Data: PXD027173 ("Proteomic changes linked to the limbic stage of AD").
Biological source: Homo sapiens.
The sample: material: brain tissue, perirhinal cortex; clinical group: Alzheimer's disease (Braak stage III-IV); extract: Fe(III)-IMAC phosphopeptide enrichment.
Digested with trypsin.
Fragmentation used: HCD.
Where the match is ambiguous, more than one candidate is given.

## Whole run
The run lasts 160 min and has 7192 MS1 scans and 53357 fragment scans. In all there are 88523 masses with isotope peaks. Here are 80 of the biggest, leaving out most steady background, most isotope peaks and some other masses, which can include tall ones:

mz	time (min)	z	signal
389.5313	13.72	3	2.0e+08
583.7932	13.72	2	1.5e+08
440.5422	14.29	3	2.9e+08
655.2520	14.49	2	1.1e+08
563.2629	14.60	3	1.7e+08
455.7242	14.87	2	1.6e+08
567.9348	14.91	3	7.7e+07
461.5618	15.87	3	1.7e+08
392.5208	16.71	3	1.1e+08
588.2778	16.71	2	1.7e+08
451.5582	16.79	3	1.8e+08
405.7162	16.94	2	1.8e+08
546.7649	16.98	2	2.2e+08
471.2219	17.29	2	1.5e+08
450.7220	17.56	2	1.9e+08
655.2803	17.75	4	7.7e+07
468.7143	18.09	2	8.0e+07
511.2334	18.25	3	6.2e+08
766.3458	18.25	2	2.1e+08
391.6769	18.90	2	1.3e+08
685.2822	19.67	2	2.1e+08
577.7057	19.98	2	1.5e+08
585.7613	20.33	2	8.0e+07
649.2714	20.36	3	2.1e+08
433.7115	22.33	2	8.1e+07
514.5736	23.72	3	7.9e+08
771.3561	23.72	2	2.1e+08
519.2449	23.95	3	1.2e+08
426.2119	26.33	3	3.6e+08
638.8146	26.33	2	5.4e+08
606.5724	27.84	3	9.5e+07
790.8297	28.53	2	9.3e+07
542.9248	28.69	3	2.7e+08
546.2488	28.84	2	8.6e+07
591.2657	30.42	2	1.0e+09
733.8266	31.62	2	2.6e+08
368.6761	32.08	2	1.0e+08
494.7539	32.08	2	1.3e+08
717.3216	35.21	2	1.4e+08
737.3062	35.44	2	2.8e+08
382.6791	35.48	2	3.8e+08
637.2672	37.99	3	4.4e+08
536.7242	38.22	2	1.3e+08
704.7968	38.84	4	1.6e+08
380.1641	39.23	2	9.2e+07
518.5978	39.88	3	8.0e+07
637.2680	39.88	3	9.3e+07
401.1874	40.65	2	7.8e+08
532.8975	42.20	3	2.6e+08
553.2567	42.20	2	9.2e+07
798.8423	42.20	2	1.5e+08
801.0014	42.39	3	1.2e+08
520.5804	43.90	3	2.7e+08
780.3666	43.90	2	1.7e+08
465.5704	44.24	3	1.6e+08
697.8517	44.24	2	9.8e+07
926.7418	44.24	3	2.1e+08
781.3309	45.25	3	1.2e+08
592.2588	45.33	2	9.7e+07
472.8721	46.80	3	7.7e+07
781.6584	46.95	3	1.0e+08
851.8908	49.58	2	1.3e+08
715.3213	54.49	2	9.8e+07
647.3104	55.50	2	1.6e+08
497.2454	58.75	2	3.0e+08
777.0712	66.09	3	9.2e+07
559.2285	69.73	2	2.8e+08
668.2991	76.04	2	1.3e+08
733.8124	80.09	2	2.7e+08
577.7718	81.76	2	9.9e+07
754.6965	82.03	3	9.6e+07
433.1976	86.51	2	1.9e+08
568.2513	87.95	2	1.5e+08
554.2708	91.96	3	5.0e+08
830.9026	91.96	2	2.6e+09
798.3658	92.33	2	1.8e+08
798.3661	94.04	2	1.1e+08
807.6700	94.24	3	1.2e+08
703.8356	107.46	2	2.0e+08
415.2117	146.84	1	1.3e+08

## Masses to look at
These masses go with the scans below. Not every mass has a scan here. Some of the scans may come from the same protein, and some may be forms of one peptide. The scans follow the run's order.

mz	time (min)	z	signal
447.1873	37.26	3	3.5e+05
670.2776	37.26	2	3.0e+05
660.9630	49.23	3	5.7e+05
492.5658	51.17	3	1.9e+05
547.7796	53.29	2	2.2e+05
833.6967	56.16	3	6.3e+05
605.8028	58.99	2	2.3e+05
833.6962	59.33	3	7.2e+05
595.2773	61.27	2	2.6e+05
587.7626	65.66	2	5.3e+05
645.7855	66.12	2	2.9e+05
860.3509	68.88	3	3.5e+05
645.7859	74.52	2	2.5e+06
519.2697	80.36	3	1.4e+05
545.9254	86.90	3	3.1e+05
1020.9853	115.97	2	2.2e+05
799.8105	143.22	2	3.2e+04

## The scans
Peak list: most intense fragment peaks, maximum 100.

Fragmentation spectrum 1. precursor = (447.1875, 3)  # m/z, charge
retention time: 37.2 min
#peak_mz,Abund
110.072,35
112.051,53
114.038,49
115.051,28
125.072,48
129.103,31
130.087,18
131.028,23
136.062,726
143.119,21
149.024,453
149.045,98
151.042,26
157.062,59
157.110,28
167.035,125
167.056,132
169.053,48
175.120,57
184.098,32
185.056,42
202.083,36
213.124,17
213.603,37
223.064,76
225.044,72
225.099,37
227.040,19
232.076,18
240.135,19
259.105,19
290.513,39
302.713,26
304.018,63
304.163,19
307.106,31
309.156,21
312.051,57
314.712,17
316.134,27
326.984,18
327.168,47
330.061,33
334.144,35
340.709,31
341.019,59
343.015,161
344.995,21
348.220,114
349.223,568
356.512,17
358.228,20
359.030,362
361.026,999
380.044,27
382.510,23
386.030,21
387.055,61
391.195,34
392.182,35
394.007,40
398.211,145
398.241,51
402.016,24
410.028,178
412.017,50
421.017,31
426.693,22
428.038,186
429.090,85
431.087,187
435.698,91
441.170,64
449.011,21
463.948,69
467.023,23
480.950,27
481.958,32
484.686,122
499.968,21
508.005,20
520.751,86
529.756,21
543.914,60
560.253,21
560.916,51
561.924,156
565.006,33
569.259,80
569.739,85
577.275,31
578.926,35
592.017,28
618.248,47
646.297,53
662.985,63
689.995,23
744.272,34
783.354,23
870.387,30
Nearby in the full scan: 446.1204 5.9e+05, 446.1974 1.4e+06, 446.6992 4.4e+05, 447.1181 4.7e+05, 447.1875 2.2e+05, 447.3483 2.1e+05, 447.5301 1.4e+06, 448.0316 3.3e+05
Proposed sequence: SNGLSHS[+79.9663]WSER, probability 0.90
From: Disintegrin and metalloproteinase domain-containing protein 22 (ADAM22, Q9P0K1)
Fragment assignments:
| m/z | ion |
|---|---|
| 484.686 | y7(2+) |
| 435.698 | y7-H3PO4(2+) |
| 520.751 | y9-H3PO4(2+) |
| 569.739 | y9(2+) |
| 441.170 | y6(2+) |
| 175.120 | y1 |
| 646.297 | y5-H3PO4 |
| 618.248 | y10-NH3(2+) |
| 185.056 | b2-NH3 |
| 202.083 | b2 |
| 110.072 | imm H |
| 392.182 | y6-H3PO4(2+) |
| 744.272 | y5 |
| 391.195 | y3 |
| 577.275 | y4 |
| 870.387 | y7-H3PO4 |
| 157.110 | y1-H2O |
| 783.354 | y6-H3PO4 |
| 560.253 | y4-NH3 |
| 304.163 | y2 |
| 259.105 | b3 |

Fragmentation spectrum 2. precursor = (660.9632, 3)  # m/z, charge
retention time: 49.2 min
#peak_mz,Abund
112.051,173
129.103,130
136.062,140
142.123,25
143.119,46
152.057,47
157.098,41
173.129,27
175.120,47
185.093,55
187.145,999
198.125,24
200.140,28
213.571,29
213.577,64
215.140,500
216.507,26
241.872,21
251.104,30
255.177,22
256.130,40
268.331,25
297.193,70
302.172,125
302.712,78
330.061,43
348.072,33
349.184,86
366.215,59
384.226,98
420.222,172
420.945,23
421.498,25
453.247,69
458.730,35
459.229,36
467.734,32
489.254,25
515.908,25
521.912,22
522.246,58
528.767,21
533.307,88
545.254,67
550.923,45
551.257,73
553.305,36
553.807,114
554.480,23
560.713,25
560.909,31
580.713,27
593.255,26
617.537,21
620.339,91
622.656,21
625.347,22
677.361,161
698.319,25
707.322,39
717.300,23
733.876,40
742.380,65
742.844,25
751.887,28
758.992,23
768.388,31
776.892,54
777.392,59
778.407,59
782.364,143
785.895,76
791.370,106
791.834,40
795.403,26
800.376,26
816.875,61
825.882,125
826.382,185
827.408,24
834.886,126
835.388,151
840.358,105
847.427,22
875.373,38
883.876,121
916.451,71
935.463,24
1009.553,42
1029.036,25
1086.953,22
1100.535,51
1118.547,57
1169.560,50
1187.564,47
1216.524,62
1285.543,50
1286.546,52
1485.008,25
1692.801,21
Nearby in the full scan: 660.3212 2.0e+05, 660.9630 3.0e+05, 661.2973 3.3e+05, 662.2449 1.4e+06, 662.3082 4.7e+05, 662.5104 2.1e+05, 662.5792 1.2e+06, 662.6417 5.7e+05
Proposed sequence: TLSPAKS[+79.9663]PSSS[+79.9663]TGSIASSR, probability 0.60 / TLSPAKS[+79.9663]PSS[+79.9663]STGSIASSR, probability 0.30 / TLSPAKS[+79.9663]PS[+79.9663]SSTGSIASSR, probability 0.05
Localization is not certain.
From: Disintegrin and metalloproteinase domain-containing protein 22 (ADAM22, Q9P0K1)
Fragment assignments for the leading candidate:
| m/z | ion |
|---|---|
| 187.145 | a2 |
| 215.140 | b2 |
| 420.222 | y4 |
| 677.361 | y7 |
| 835.388 | y17-H3PO4(2+) M+1 |
| 834.886 | y17-H3PO4(2+) |
| 302.172 | b3 |
| 883.876 | y17(2+) |
| 791.370 | y16-H3PO4(2+) |
| 840.358 | y16(2+) |
| 384.226 | int(SPAK) |
| 620.339 | y6 |
| 533.307 | y5 |
| 349.184 | y3 |
| 297.193 | int(PAK) |
| 1216.524 | y12 |
| 778.407 | y8 |
| 1118.547 | y12-H3PO4 |
| 185.093 | int(SP) |
| 1286.546 | y13-H3PO4 M+1 |
| 1285.543 | y13-H3PO4 |
| 175.120 | y1 |
| 157.098 | int(SP-CO) |
| 256.130 | int(SPA) |
| 791.834 | y15(2+) |
| 707.322 | y14-H3PO4(2+) |
| 467.734 | y10-H3PO4(2+) |
| 200.140 | int(AK) |
| 742.844 | y15-H3PO4(2+) |
| 847.427 | y9-H3PO4 |

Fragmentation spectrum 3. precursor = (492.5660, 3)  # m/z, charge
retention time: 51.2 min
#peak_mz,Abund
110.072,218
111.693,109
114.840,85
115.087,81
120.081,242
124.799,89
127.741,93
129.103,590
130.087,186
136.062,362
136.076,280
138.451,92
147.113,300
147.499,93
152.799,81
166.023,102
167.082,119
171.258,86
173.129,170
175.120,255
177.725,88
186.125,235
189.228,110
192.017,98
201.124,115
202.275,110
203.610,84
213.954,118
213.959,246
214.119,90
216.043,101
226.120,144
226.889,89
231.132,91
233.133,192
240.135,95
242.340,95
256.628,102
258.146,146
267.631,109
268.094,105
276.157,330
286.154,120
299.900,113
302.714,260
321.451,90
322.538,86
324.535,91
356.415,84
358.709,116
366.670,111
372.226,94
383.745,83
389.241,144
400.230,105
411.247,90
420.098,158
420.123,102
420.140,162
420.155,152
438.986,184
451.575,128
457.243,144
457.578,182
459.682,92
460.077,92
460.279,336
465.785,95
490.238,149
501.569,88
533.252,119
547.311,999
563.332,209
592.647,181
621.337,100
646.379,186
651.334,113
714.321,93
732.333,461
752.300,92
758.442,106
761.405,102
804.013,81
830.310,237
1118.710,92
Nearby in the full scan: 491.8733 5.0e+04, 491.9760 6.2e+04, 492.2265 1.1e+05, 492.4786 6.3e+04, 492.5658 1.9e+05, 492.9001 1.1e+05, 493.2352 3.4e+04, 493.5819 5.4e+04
Proposed sequence: GKFNT[+79.9663]SDVSAIEK, probability 0.55 / GKFNTS[+79.9663]DVSAIEK, probability 0.40
Localization is not certain.
From: Hexokinase-1 (HK1, P19367)
Fragment assignments for the leading candidate:
| m/z | ion |
|---|---|
| 547.311 | y5 |
| 129.103 | y1-H2O |
| 732.333 | b7-H3PO4 |
| 460.279 | y4 |
| 276.157 | y2 |
| 147.113 | y1 |
| 120.081 | imm F |
| 830.310 | b7 |
| 186.125 | b2 |
| 646.379 | y6 |
| 130.087 | y1-NH3 |
| 258.146 | y2-H2O |
| 389.241 | y3 |
| 366.670 | b7-H3PO4(2+) |
| 761.405 | y7 |

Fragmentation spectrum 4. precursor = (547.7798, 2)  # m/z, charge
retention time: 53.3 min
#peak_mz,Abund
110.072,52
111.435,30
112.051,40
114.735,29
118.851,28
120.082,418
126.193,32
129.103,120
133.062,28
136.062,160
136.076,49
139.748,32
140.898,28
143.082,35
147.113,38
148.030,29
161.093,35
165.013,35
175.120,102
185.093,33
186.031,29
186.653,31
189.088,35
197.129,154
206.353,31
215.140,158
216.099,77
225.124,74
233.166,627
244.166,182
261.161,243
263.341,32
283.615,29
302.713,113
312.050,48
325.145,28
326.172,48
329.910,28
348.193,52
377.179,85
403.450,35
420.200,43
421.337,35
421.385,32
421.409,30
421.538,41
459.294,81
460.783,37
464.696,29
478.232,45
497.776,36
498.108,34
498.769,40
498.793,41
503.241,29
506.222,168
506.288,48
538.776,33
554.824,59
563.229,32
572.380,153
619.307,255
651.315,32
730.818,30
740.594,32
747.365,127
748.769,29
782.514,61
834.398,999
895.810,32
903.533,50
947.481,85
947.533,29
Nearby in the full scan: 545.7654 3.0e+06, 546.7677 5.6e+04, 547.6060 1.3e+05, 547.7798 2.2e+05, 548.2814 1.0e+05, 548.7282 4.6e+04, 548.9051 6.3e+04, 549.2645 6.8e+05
Proposed sequence: FLSQIESDR, probability 0.99
From: Hexokinase-1 (HK1, P19367) (or a close relative)
Fragment assignments:
| m/z | ion |
|---|---|
| 834.398 | y7 |
| 233.166 | a2 |
| 120.082 | imm F |
| 619.307 | y5 |
| 261.161 | b2 |
| 506.222 | y4 |
| 747.365 | y6 |
| 175.120 | y1 |
| 377.179 | y3 |
| 947.481 | y8 |
| 216.099 | int(SQ) |
| 348.193 | b3 |
| 538.776 | parent-H2O(2+) |

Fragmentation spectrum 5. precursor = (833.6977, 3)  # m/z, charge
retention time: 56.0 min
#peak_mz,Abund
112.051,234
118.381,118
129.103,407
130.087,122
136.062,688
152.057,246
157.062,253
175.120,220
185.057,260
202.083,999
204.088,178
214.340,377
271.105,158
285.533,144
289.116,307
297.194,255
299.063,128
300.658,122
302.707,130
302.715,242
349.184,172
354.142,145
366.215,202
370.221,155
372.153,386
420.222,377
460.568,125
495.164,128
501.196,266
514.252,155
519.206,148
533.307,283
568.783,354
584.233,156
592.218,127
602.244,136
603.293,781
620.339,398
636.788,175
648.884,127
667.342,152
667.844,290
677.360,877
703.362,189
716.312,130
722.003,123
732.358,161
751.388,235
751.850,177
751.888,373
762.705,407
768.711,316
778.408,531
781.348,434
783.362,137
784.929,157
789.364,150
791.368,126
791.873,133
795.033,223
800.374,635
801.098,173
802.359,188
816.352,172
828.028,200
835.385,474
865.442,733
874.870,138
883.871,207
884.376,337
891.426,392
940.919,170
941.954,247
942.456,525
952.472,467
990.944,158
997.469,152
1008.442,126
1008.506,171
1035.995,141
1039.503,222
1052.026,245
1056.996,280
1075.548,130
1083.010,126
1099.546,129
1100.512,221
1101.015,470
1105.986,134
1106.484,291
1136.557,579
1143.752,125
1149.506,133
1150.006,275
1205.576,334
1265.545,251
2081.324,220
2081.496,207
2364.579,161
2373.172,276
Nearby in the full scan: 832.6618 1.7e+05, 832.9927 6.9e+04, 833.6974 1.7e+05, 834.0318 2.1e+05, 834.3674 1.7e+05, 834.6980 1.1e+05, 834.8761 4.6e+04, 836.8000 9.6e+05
Proposed sequence: SNSTETLS[+79.9663]PAKS[+79.9663]PSSSTGSIASSR, probability 0.99
From: Disintegrin and metalloproteinase domain-containing protein 22 (ADAM22, Q9P0K1)
Fragment assignments:
| m/z | ion |
|---|---|
| 202.083 | b2 |
| 677.360 | y7 |
| 603.293 | y13-H3PO4(2+) |
| 865.442 | y9 |
| 800.374 | y16(2+) |
| 1136.557 | y12 |
| 778.408 | y8 |
| 942.456 | y19-H3PO4(2+) M+1 |
| 1101.015 | y22-H3PO4(2+) M+1 |
| 952.472 | y10 |
| 620.339 | y6 |
| 891.426 | y18-H3PO4(2+) |
| 372.153 | b4-H2O |
| 420.222 | y4 |
| 751.888 | y16-H3PO4(2+) M+1 |
| 568.783 | y12(2+) |
| 884.376 | y17(2+) M+1 |
| 1205.576 | y13-H3PO4 |
| 289.116 | b3 |
| 1106.484 | y21(2+) M+1 |
| 533.307 | y5 |
| 1056.996 | y21-H3PO4(2+) |
| 1150.006 | y22(2+) M+1 |
| 501.196 | b5-H2O |
| 185.057 | b2-NH3 |
| 297.194 | int(PAK) |
| 1265.545 | b12-H3PO4 |
| 941.954 | y19-H3PO4(2+) |
| 751.388 | y16-H3PO4(2+) |
| 1039.503 | y11 |
| 1100.512 | y22-H3PO4(2+) |
| 175.120 | y1 |
| 883.871 | y17(2+) |
| 828.028 | parent-NH3(3+) |
| 802.359 | b8-H3PO4 |
| 751.850 | y15(2+) |
| 349.184 | y3 |
| 271.105 | b3-H2O |
| 990.944 | y19(2+) |
| 667.342 | y14-H3PO4(2+) |
| 519.206 | b5 |
| 874.870 | y17-H2O(2+) |
| 602.244 | b6-H2O |
| 1105.986 | y21(2+) |
| 1149.506 | y22(2+) |
| 791.873 | y16-H2O(2+) M+1 |
| 716.312 | b7-NH3 |
| 791.368 | y16-H2O(2+) |

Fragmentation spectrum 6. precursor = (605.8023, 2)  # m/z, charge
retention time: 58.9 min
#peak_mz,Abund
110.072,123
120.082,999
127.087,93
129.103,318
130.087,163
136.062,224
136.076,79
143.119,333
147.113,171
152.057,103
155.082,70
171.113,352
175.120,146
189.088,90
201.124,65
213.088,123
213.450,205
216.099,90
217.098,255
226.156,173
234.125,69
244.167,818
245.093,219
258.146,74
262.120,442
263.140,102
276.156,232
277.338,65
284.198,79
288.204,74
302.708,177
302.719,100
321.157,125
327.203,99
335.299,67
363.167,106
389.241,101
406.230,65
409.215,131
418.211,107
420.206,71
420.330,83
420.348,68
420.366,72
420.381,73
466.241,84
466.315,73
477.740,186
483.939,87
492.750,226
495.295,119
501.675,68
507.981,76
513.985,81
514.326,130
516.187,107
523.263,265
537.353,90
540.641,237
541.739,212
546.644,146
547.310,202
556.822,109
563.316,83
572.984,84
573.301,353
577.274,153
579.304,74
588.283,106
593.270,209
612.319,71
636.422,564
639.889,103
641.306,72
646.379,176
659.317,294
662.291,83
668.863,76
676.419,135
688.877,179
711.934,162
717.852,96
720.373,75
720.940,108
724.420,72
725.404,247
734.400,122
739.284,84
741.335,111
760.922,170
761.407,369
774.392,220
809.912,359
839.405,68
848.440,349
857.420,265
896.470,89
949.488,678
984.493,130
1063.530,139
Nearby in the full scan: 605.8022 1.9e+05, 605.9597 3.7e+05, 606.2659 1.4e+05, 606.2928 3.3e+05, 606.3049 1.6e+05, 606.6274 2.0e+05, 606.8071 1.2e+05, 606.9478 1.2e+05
Proposed sequence: FNTSDVSAIEK, probability 0.99
From: Hexokinase-1 (HK1, P19367)
Fragment assignments:
| m/z | ion |
|---|---|
| 120.082 | imm F |
| 949.488 | y9 |
| 262.120 | b2 |
| 761.407 | y7 |
| 848.440 | y8 |
| 129.103 | y1-H2O |
| 523.263 | y10-H2O(2+) |
| 276.156 | y2 |
| 245.093 | b2-NH3 |
| 547.310 | y5 |
| 646.379 | y6 |
| 147.113 | y1 |
| 130.087 | y1-NH3 |
| 1063.530 | y10 |
| 363.167 | b3 |
| 389.241 | y3 |
| 466.241 | y9-H2O(2+) |
| 258.146 | y2-H2O |
| 234.125 | a2 |

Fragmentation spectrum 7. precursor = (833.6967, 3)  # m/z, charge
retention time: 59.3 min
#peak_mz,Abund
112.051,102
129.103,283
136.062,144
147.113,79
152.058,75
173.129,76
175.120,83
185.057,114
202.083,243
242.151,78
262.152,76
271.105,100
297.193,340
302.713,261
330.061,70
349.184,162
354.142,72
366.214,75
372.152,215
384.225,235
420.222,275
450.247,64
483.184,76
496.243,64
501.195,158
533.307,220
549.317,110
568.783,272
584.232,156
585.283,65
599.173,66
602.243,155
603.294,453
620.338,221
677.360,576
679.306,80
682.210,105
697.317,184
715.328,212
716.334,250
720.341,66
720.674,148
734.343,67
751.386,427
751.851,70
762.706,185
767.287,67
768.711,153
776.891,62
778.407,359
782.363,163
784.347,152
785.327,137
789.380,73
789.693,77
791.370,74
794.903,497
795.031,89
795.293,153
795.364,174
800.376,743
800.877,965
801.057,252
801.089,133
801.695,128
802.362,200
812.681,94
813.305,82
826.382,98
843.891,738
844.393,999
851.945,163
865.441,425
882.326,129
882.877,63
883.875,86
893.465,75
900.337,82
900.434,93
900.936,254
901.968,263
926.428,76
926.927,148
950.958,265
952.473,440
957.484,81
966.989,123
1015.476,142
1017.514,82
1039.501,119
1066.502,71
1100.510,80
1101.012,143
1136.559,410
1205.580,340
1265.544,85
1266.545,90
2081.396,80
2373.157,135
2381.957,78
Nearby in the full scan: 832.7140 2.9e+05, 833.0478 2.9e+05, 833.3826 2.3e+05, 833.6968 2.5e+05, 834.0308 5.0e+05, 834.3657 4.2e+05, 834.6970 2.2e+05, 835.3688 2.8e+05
Same precursor as scan 5, but 3 min later. A modification may sit on another residue here, which would move the fragments between the two sites. The peaks in common include scan 5's y8, y9, y10, y11, y12, y12(2+), y15(2+) and y16(2+).
Proposed sequence: SNS[+79.9663]TETLSPAKS[+79.9663]PSSSTGSIASSR, probability 0.90 / SNST[+79.9663]ETLSPAKS[+79.9663]PSSSTGSIASSR, probability 0.10
Localization is not certain.
From: Disintegrin and metalloproteinase domain-containing protein 22 (ADAM22, Q9P0K1)
Fragment assignments for the leading candidate:
| m/z | ion |
|---|---|
| 844.393 | y17(2+) M+1 |
| 800.877 | y16(2+) M+1 |
| 800.376 | y16(2+) |
| 843.891 | y17(2+) |
| 677.360 | y7 |
| 794.903 | y17-H3PO4(2+) |
| 603.294 | y13-H3PO4(2+) |
| 952.473 | y10 |
| 751.386 | y16-H3PO4(2+) |
| 865.441 | y9 |
| 1136.559 | y12 |
| 778.407 | y8 |
| 1205.580 | y13-H3PO4 |
| 297.193 | int(PAK) |
| 420.222 | y4 |
| 568.783 | y12(2+) |
| 950.958 | y19(2+) |
| 901.968 | y19-H3PO4(2+) |
| 716.334 | y14(2+) |
| 202.083 | b2 |
| 384.225 | int(SPAK) |
| 620.338 | y6 |
| 533.307 | y5 |
| 372.152 | b4-H3PO4 |
| 715.328 | b7-H3PO4 |
| 802.362 | b8-H3PO4 |
| 349.184 | y3 |
| 501.195 | b5-H3PO4 |
| 602.243 | b6-H3PO4 |
| 795.293 | b7-H2O |
| 1101.012 | y22-H3PO4(2+) M+1 |
| 1015.476 | y20(2+) |
| 882.326 | b8-H2O |
| 1039.501 | y11 |
| 185.057 | b2-NH3 |
| 682.210 | b6-H2O |
| 271.105 | b3-H3PO4 |
| 900.434 | y18(2+) |
| 1266.545 | b12-H3PO4 M+1 |
| 1265.544 | b12-H3PO4 |
| 175.120 | y1 |
| 813.305 | b7 |
| 900.337 | b8 |
| 1100.510 | y22-H3PO4(2+) |
| 262.152 | y2 |
| 791.370 | y16-H2O(2+) |
| 751.851 | y15(2+) |
| 599.173 | b5 |

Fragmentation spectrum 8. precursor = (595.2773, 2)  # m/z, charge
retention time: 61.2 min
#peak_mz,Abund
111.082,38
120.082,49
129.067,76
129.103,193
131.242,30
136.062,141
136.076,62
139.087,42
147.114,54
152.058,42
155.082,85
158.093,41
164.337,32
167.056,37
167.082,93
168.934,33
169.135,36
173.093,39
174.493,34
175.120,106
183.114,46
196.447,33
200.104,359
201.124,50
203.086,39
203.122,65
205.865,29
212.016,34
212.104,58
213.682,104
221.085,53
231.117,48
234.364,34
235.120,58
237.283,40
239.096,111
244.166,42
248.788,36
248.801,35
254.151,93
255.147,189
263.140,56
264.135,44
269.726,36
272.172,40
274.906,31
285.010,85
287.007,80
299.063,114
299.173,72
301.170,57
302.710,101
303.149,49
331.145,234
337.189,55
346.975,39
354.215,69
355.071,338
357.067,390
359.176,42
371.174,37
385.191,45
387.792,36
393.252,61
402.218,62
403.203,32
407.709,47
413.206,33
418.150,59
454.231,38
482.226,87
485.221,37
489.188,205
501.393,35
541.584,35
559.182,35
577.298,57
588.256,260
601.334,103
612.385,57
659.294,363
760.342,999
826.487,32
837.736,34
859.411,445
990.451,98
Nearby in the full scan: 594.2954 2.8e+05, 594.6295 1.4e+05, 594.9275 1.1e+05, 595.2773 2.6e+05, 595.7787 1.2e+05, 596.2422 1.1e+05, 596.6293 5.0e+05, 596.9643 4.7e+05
Proposed sequence: GAAMVTAVAY[+79.9663]R, probability 0.99
From: Hexokinase-1 (HK1, P19367) (or a close relative)
Fragment assignments:
| m/z | ion |
|---|---|
| 760.342 | y6 |
| 859.411 | y7 |
| 659.294 | y5 |
| 200.104 | b3 |
| 588.256 | y4 |
| 331.145 | b4 |
| 489.188 | y3 |
| 175.120 | y1 |
| 990.451 | y8 |
| 155.082 | int(TA-H2O) |
| 129.067 | b2 |
| 203.122 | int(MV-CO) |
| 136.076 | imm Y |
| 418.150 | y2 |
| 201.124 | int(VT) |
| 303.149 | a4 |
| 231.117 | int(MV) |
| 183.114 | int(VT-H2O) |
| 158.093 | y1-NH3 |
| 173.093 | int(TA) |
| 203.086 | int(AM) |
| 403.203 | int(AMVT) |

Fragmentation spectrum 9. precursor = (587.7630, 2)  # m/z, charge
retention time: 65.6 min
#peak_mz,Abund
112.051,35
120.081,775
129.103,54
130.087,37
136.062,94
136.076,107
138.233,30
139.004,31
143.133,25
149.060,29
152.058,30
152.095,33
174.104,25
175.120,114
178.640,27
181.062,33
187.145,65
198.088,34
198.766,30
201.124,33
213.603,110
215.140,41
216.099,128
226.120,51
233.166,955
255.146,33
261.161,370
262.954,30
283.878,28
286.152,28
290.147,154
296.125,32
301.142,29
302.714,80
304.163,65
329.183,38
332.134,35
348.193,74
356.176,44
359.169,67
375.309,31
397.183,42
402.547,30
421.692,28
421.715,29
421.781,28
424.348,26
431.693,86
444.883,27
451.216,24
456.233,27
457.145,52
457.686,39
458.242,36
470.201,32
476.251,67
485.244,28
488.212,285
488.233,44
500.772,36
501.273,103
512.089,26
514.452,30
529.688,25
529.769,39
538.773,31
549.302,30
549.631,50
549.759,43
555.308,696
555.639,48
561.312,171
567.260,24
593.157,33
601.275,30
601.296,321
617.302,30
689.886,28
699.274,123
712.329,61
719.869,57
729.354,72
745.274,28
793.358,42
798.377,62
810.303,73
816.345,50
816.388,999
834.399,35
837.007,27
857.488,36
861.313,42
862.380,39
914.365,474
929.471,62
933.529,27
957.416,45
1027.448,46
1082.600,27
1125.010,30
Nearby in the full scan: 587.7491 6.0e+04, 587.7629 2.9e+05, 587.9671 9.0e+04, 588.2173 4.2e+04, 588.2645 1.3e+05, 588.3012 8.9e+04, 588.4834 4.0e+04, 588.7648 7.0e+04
Compared with scan 4, the neutral mass is about 79.97 Da heavier. Recurring here: scan 4's b2, b3 and y1. Shifted by that mass: that scan's y3 to 457.145, y5 to 699.274, y7 to 914.365, y8 to 1027.448.
Proposed sequence: FLSQIES[+79.9663]DR, probability 0.99
From: Hexokinase-1 (HK1, P19367) (or a close relative)
Fragment assignments:
| m/z | ion |
|---|---|
| 816.388 | y7-H3PO4 |
| 233.166 | a2 |
| 120.081 | imm F |
| 914.365 | y7 |
| 261.161 | b2 |
| 601.296 | y5-H3PO4 |
| 488.212 | y4-H3PO4 |
| 290.147 | y2 |
| 216.099 | int(SQ) |
| 699.274 | y5 |
| 175.120 | y1 |
| 348.193 | b3 |
| 810.303 | y6-NH3 |
| 729.354 | y6-H3PO4 |
| 476.251 | b4 |
| 359.169 | y3-H3PO4 |
| 929.471 | y8-H3PO4 |
| 457.145 | y3 |
| 1027.448 | y8 |
| 457.686 | y7(2+) |
| 329.183 | int(LSQ) |
| 458.242 | b4-H2O |
| 198.088 | int(SQ-H2O) |
| 201.124 | int(LS) |
| 538.773 | parent-H3PO4(2+) |

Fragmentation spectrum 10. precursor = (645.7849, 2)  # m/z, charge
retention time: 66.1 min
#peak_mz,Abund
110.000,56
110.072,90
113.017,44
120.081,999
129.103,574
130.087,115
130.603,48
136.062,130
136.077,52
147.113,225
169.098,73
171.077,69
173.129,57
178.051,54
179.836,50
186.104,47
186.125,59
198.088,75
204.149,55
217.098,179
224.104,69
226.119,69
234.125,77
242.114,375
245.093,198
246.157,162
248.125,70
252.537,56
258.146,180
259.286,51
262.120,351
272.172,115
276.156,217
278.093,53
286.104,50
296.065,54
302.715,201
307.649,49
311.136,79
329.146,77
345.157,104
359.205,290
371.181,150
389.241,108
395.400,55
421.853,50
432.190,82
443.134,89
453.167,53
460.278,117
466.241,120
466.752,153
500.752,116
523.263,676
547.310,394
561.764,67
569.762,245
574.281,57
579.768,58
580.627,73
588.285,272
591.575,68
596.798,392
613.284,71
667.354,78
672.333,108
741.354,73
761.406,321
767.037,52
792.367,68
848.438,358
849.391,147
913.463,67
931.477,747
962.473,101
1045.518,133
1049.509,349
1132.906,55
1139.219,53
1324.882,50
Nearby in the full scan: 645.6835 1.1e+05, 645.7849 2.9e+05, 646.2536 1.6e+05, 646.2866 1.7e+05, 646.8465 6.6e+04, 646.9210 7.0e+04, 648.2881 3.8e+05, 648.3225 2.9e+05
Against scan 6, this peptide measures about 79.97 Da heavier. The peaks in common include that scan's b2, y1, y2, y3, y5, y7 and y8. Shifted by that mass: that scan's b3 to 443.134.
Proposed sequence: FNT[+79.9663]SDVSAIEK, probability 0.98
From: Hexokinase-1 (HK1, P19367)
Fragment assignments:
| m/z | ion |
|---|---|
| 120.081 | imm F |
| 931.477 | y9-H3PO4 |
| 523.263 | y10-H3PO4(2+) |
| 129.103 | y1-H2O |
| 547.310 | y5 |
| 596.798 | parent-H3PO4(2+) |
| 848.438 | y8 |
| 262.120 | b2 |
| 761.406 | y7 |
| 147.113 | y1 |
| 276.156 | y2 |
| 245.093 | b2-NH3 |
| 258.146 | y2-H2O |
| 1045.518 | y10-H3PO4 |
| 466.241 | y9-H3PO4(2+) |
| 460.278 | y4 |
| 130.087 | y1-NH3 |
| 389.241 | y3 |
| 345.157 | b3-H3PO4 |
| 443.134 | b3 |
| 432.190 | b4-H3PO4 |
| 234.125 | a2 |
| 296.065 | int(NT[+79.9663]) |

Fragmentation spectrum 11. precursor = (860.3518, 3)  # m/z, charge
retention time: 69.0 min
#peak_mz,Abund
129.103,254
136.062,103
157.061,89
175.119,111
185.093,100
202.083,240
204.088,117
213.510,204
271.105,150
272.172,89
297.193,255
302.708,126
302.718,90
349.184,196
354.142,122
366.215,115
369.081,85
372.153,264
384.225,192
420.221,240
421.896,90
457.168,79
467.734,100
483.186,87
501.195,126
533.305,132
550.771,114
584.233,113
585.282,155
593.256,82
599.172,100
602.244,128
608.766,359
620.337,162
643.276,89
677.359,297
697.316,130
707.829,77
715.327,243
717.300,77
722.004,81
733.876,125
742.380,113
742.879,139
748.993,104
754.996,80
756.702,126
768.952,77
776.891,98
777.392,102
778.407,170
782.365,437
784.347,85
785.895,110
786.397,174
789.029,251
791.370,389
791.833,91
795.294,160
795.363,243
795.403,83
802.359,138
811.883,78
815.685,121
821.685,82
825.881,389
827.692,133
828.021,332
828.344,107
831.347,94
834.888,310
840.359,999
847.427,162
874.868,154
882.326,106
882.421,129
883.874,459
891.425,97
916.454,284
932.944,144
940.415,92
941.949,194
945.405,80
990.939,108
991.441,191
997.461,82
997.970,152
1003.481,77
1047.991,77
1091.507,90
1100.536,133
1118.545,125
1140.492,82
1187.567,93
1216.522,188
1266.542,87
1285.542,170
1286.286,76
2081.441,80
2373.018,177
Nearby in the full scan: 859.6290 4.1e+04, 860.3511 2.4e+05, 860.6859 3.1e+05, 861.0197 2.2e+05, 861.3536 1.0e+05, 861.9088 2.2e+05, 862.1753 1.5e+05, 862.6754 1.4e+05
Relative to scan 5, this peptide measures about 79.96 Da heavier. Recurring here: that scan's y3, y4, y5, y6, y7, y8, y17(2+) and y19(2+). Moved by the same mass, divided by the ion's charge: that scan's b3 to 369.081, b5 to 599.172, y9 to 945.405, y12 to 1216.522, y12(2+) to 608.766.
Proposed sequence: SNS[+79.9663]TETLSPAKS[+79.9663]PSSS[+79.9663]TGSIASSR, probability 0.95
From: Disintegrin and metalloproteinase domain-containing protein 22 (ADAM22, Q9P0K1)
Fragment assignments:
| m/z | ion |
|---|---|
| 840.359 | y16(2+) |
| 883.874 | y17(2+) |
| 791.370 | y16-H3PO4(2+) |
| 608.766 | y12(2+) |
| 828.021 | parent-H3PO4(3+) M+1 |
| 834.888 | y17-H3PO4(2+) |
| 677.359 | y7 |
| 372.153 | b4-H3PO4 |
| 297.193 | int(PAK) |
| 715.327 | b7-H3PO4 |
| 420.221 | y4 |
| 202.083 | b2 |
| 349.184 | y3 |
| 941.949 | y19-H3PO4(2+) |
| 384.225 | int(SPAK) |
| 991.441 | y19(2+) M+1 |
| 1216.522 | y12 |
| 778.407 | y8 |
| 1285.542 | y13-H3PO4 |
| 620.337 | y6 |
| 847.427 | y9-H3PO4 |
| 795.294 | b7-H2O |
| 874.868 | y17-H2O(2+) |
| 271.105 | b3-H3PO4 |
| 802.359 | b8-H3PO4 |
| 827.692 | parent-H3PO4(3+) |
| 533.305 | y5 |
| 602.244 | b6-H3PO4 |
| 501.195 | b5-H3PO4 |
| 1118.545 | y12-H3PO4 |
| 175.119 | y1 |
| 990.939 | y19(2+) |
| 882.326 | b8-H2O |
| 185.093 | int(SP) |
| 467.734 | y10-H3PO4(2+) |
| 599.172 | b5 |
| 891.425 | y18-H3PO4(2+) |
| 831.347 | y16-H2O(2+) |
| 940.415 | y18(2+) |
| 791.833 | y15(2+) |
| 643.276 | y13-H3PO4(2+) |
| 369.081 | b3 |
| 1140.492 | y22-H3PO4(2+) |
| 945.405 | y9 |

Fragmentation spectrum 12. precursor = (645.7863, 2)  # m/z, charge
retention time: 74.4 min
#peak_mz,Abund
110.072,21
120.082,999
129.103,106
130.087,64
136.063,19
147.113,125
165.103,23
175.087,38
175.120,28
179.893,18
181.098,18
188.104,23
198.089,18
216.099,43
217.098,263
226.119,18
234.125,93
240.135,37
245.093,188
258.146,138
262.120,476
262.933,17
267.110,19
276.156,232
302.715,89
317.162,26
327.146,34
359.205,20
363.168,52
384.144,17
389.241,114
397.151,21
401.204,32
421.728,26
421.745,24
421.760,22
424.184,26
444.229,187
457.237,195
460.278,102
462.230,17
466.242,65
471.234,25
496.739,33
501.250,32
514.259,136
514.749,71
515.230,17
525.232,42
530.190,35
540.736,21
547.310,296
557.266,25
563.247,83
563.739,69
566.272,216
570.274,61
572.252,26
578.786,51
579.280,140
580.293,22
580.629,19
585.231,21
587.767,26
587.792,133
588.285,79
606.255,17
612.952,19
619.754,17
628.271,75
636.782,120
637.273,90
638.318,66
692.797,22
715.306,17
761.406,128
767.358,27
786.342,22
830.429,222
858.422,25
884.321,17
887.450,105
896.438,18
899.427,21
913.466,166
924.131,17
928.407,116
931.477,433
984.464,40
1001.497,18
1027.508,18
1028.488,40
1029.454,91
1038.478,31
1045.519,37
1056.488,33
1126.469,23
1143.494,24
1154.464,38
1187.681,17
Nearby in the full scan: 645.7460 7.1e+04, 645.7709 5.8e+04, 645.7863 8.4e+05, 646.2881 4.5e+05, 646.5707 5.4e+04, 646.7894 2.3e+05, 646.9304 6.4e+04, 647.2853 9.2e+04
The same precursor as scan 10, but 8 min later. A modification may sit on another residue here, which would move the fragments between the two sites. Shared peaks include scan 10's b2, y1, y2, y3, y4, y5 and y7.
Proposed sequence: FNTS[+79.9663]DVSAIEK, probability 0.99
From: Hexokinase-1 (HK1, P19367)
Fragment assignments:
| m/z | ion |
|---|---|
| 120.082 | imm F |
| 262.120 | b2 |
| 931.477 | y9-H3PO4 |
| 547.310 | y5 |
| 276.156 | y2 |
| 830.429 | y8-H3PO4 |
| 245.093 | b2-NH3 |
| 258.146 | y2-H2O |
| 761.406 | y7 |
| 147.113 | y1 |
| 636.782 | parent-H2O(2+) |
| 928.407 | y8 |
| 389.241 | y3 |
| 129.103 | y1-H2O |
| 460.278 | y4 |
| 234.125 | a2 |
| 1029.454 | y9 |
| 637.273 | parent-NH3(2+) |
| 563.247 | y10-H2O(2+) |
| 563.739 | y10-NH3(2+) |
| 466.242 | y9-H3PO4(2+) |
| 130.087 | y1-NH3 |
| 363.168 | b3 |
| 216.099 | int(NT) |
| 1045.519 | y10-H3PO4 |
| 401.204 | int(SAIE) |
| 572.252 | y10(2+) |
| 1143.494 | y10 |
| 188.104 | int(NT-CO) |
| 1126.469 | y10-NH3 |
| 198.089 | int(NT-H2O) |
| 515.230 | y9(2+) |
| 884.321 | b8-H2O |

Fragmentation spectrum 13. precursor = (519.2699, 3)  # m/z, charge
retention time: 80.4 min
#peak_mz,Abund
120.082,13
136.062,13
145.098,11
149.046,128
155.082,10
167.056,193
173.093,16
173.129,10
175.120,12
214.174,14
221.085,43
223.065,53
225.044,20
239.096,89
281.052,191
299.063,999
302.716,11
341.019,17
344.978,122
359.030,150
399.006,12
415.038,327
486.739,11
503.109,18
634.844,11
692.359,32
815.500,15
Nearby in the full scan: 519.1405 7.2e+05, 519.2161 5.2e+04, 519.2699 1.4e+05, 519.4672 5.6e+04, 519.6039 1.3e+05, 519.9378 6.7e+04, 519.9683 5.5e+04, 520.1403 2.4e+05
Proposed sequence: ATDC[+57.0215]VGHDVVTLLR, probability 0.90
From: Hexokinase-1 (HK1, P19367)
Fragment assignments:
| m/z | ion |
|---|---|
| 692.359 | y12(2+) |
| 173.093 | b2 |
| 815.500 | y7 |
| 175.120 | y1 |
| 145.098 | a2 |
| 634.844 | y11(2+) |
| 155.082 | b2-H2O |

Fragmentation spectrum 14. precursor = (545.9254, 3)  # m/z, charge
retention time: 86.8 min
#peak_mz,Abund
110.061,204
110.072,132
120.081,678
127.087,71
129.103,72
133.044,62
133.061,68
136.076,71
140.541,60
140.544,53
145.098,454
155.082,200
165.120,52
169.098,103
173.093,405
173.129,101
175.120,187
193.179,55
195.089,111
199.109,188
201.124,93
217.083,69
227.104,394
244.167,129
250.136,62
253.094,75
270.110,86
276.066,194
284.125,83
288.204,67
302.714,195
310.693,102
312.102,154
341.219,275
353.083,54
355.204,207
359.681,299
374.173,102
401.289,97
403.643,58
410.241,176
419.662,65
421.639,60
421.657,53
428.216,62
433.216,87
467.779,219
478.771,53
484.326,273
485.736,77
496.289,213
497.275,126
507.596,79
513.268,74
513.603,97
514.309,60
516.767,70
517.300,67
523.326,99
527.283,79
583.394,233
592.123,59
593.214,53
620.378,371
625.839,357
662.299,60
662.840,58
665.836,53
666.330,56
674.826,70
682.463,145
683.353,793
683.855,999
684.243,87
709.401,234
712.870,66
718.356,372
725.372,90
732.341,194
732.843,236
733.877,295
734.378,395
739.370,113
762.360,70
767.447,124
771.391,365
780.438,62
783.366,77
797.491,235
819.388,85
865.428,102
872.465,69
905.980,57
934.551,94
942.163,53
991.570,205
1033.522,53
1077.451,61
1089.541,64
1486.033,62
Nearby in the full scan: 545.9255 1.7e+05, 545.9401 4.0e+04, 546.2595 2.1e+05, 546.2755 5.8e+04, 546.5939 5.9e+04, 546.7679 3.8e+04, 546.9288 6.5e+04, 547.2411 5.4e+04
Against scan 13, this peptide measures about 79.97 Da heavier. Recurring here: scan 13's b2 and y1. Shifted by that mass, divided by the ion's charge: scan 13's y11(2+) to 674.826, y12(2+) to 732.341.
Proposed sequence: ATDC[+57.0215]VGHDVVT[+79.9663]LLR, probability 0.99
From: Hexokinase-1 (HK1, P19367)
Fragment assignments:
| m/z | ion |
|---|---|
| 683.855 | y12-H3PO4(2+) M+1 |
| 683.353 | y12-H3PO4(2+) |
| 145.098 | a2 |
| 173.093 | b2 |
| 734.378 | y13-H3PO4(2+) M+1 |
| 625.839 | y11-H3PO4(2+) |
| 733.877 | y13-H3PO4(2+) |
| 484.326 | y4-H3PO4 |
| 732.843 | y12(2+) M+1 |
| 797.491 | y7-H3PO4 |
| 583.394 | y5-H3PO4 |
| 467.779 | y8-H3PO4(2+) |
| 496.289 | y9-H3PO4(2+) |
| 991.570 | y9-H3PO4 |
| 155.082 | b2-H2O |
| 732.341 | y12(2+) |
| 175.120 | y1 |
| 682.463 | y6-H3PO4 |
| 110.072 | imm H |
| 513.603 | parent-H3PO4(3+) M+1 |
| 401.289 | y3 |
| 934.551 | y8-H3PO4 |
| 270.110 | b3-H2O |
| 513.268 | parent-H3PO4(3+) |
| 674.826 | y11(2+) |
| 516.767 | y8(2+) |
| 288.204 | y2 |
| 419.662 | b8-H2O(2+) |
| 1089.541 | y9 |
| 780.438 | y6 |
| 133.044 | imm C(cam) |

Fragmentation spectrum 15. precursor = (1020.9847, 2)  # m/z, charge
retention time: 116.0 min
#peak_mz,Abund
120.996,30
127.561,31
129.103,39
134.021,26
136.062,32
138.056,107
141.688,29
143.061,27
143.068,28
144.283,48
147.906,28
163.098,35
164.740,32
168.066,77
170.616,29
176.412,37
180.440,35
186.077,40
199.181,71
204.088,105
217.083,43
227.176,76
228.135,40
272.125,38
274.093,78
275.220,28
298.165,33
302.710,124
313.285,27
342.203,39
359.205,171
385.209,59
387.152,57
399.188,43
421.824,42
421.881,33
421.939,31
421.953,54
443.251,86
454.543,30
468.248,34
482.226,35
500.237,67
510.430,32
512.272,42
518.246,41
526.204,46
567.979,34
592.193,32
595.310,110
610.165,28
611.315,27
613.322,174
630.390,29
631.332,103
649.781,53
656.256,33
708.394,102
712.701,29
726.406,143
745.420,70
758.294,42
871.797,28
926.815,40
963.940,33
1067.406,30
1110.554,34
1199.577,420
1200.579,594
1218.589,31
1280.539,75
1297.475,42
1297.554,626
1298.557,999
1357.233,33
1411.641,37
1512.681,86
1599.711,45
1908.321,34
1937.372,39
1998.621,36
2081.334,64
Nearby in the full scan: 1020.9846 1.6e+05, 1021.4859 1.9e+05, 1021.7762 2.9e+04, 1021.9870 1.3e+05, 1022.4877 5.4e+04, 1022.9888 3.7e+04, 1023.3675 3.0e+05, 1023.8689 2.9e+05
Proposed sequence: LLDTSTIPAEELTMS[+79.9663]PSR, probability 0.90
From: STE20-related kinase adapter protein alpha (STRADA, Q7RTN6)
Fragment assignments:
| m/z | ion |
|---|---|
| 1297.554 | y11 |
| 1200.579 | y11-H3PO4 M+1 |
| 1199.577 | y11-H3PO4 |
| 613.322 | b6-H2O |
| 359.205 | y3 |
| 726.406 | b7-H2O |
| 631.332 | b6 |
| 443.251 | b4 |
| 227.176 | b2 |
| 199.181 | a2 |
| 526.204 | y4 |
| 758.294 | y6 |
| 512.272 | b5-H2O |
| 342.203 | b3 |

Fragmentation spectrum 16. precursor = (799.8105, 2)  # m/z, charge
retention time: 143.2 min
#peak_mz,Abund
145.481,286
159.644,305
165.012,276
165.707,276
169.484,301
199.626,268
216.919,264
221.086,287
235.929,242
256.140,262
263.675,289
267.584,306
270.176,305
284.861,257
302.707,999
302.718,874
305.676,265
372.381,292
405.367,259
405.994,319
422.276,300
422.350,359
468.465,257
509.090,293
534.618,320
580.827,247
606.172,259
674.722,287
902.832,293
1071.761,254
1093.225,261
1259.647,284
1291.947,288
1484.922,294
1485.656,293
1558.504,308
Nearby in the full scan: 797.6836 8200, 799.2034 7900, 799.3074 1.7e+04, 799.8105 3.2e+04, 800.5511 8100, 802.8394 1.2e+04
Proposed sequence: no peptide assigned

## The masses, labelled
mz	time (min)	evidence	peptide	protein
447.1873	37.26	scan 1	SNGLSHS[+79.9663]WSER	ADAM22
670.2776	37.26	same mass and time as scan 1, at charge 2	SNGLSHS[+79.9663]WSER	ADAM22
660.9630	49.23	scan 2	TLSPAKS[+79.9663]PSSS[+79.9663]TGSIASSR (site uncertain)	ADAM22
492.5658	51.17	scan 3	GKFNT[+79.9663]SDVSAIEK (site uncertain)	HK1
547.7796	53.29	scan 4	FLSQIESDR	HK1 (or a close relative)
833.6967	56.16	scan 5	SNSTETLS[+79.9663]PAKS[+79.9663]PSSSTGSIASSR	ADAM22
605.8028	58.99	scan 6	FNTSDVSAIEK	HK1
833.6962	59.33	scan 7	SNS[+79.9663]TETLSPAKS[+79.9663]PSSSTGSIASSR (site uncertain)	ADAM22
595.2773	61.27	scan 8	GAAMVTAVAY[+79.9663]R	HK1 (or a close relative)
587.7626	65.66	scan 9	FLSQIES[+79.9663]DR	HK1 (or a close relative)
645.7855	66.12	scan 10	FNT[+79.9663]SDVSAIEK	HK1
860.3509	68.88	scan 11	SNS[+79.9663]TETLSPAKS[+79.9663]PSSS[+79.9663]TGSIASSR	ADAM22
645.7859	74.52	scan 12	FNTS[+79.9663]DVSAIEK	HK1
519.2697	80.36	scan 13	ATDC[+57.0215]VGHDVVTLLR	HK1
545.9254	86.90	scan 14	ATDC[+57.0215]VGHDVVT[+79.9663]LLR	HK1
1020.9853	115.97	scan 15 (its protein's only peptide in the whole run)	LLDTSTIPAEELTMS[+79.9663]PSR	STRADA (rests on one peptide)
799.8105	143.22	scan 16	unknown	-

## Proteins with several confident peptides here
- Scans 1, 2, 5, 7 and 11: 3 peptides of Disintegrin and metalloproteinase domain-containing protein 22 (ADAM22, Q9P0K1). These scans cover residues 804-814 and 855-878 of its 906 residues.
- Scans 3, 4, 6, 8, 9, 10, 12, 13 and 14: 5 peptides of Hexokinase-1 (HK1, P19367). These scans cover residues 332-344, 452-462, 625-638 and 786-794 of its 917 residues. 2 of the peptides could also come from a close relative.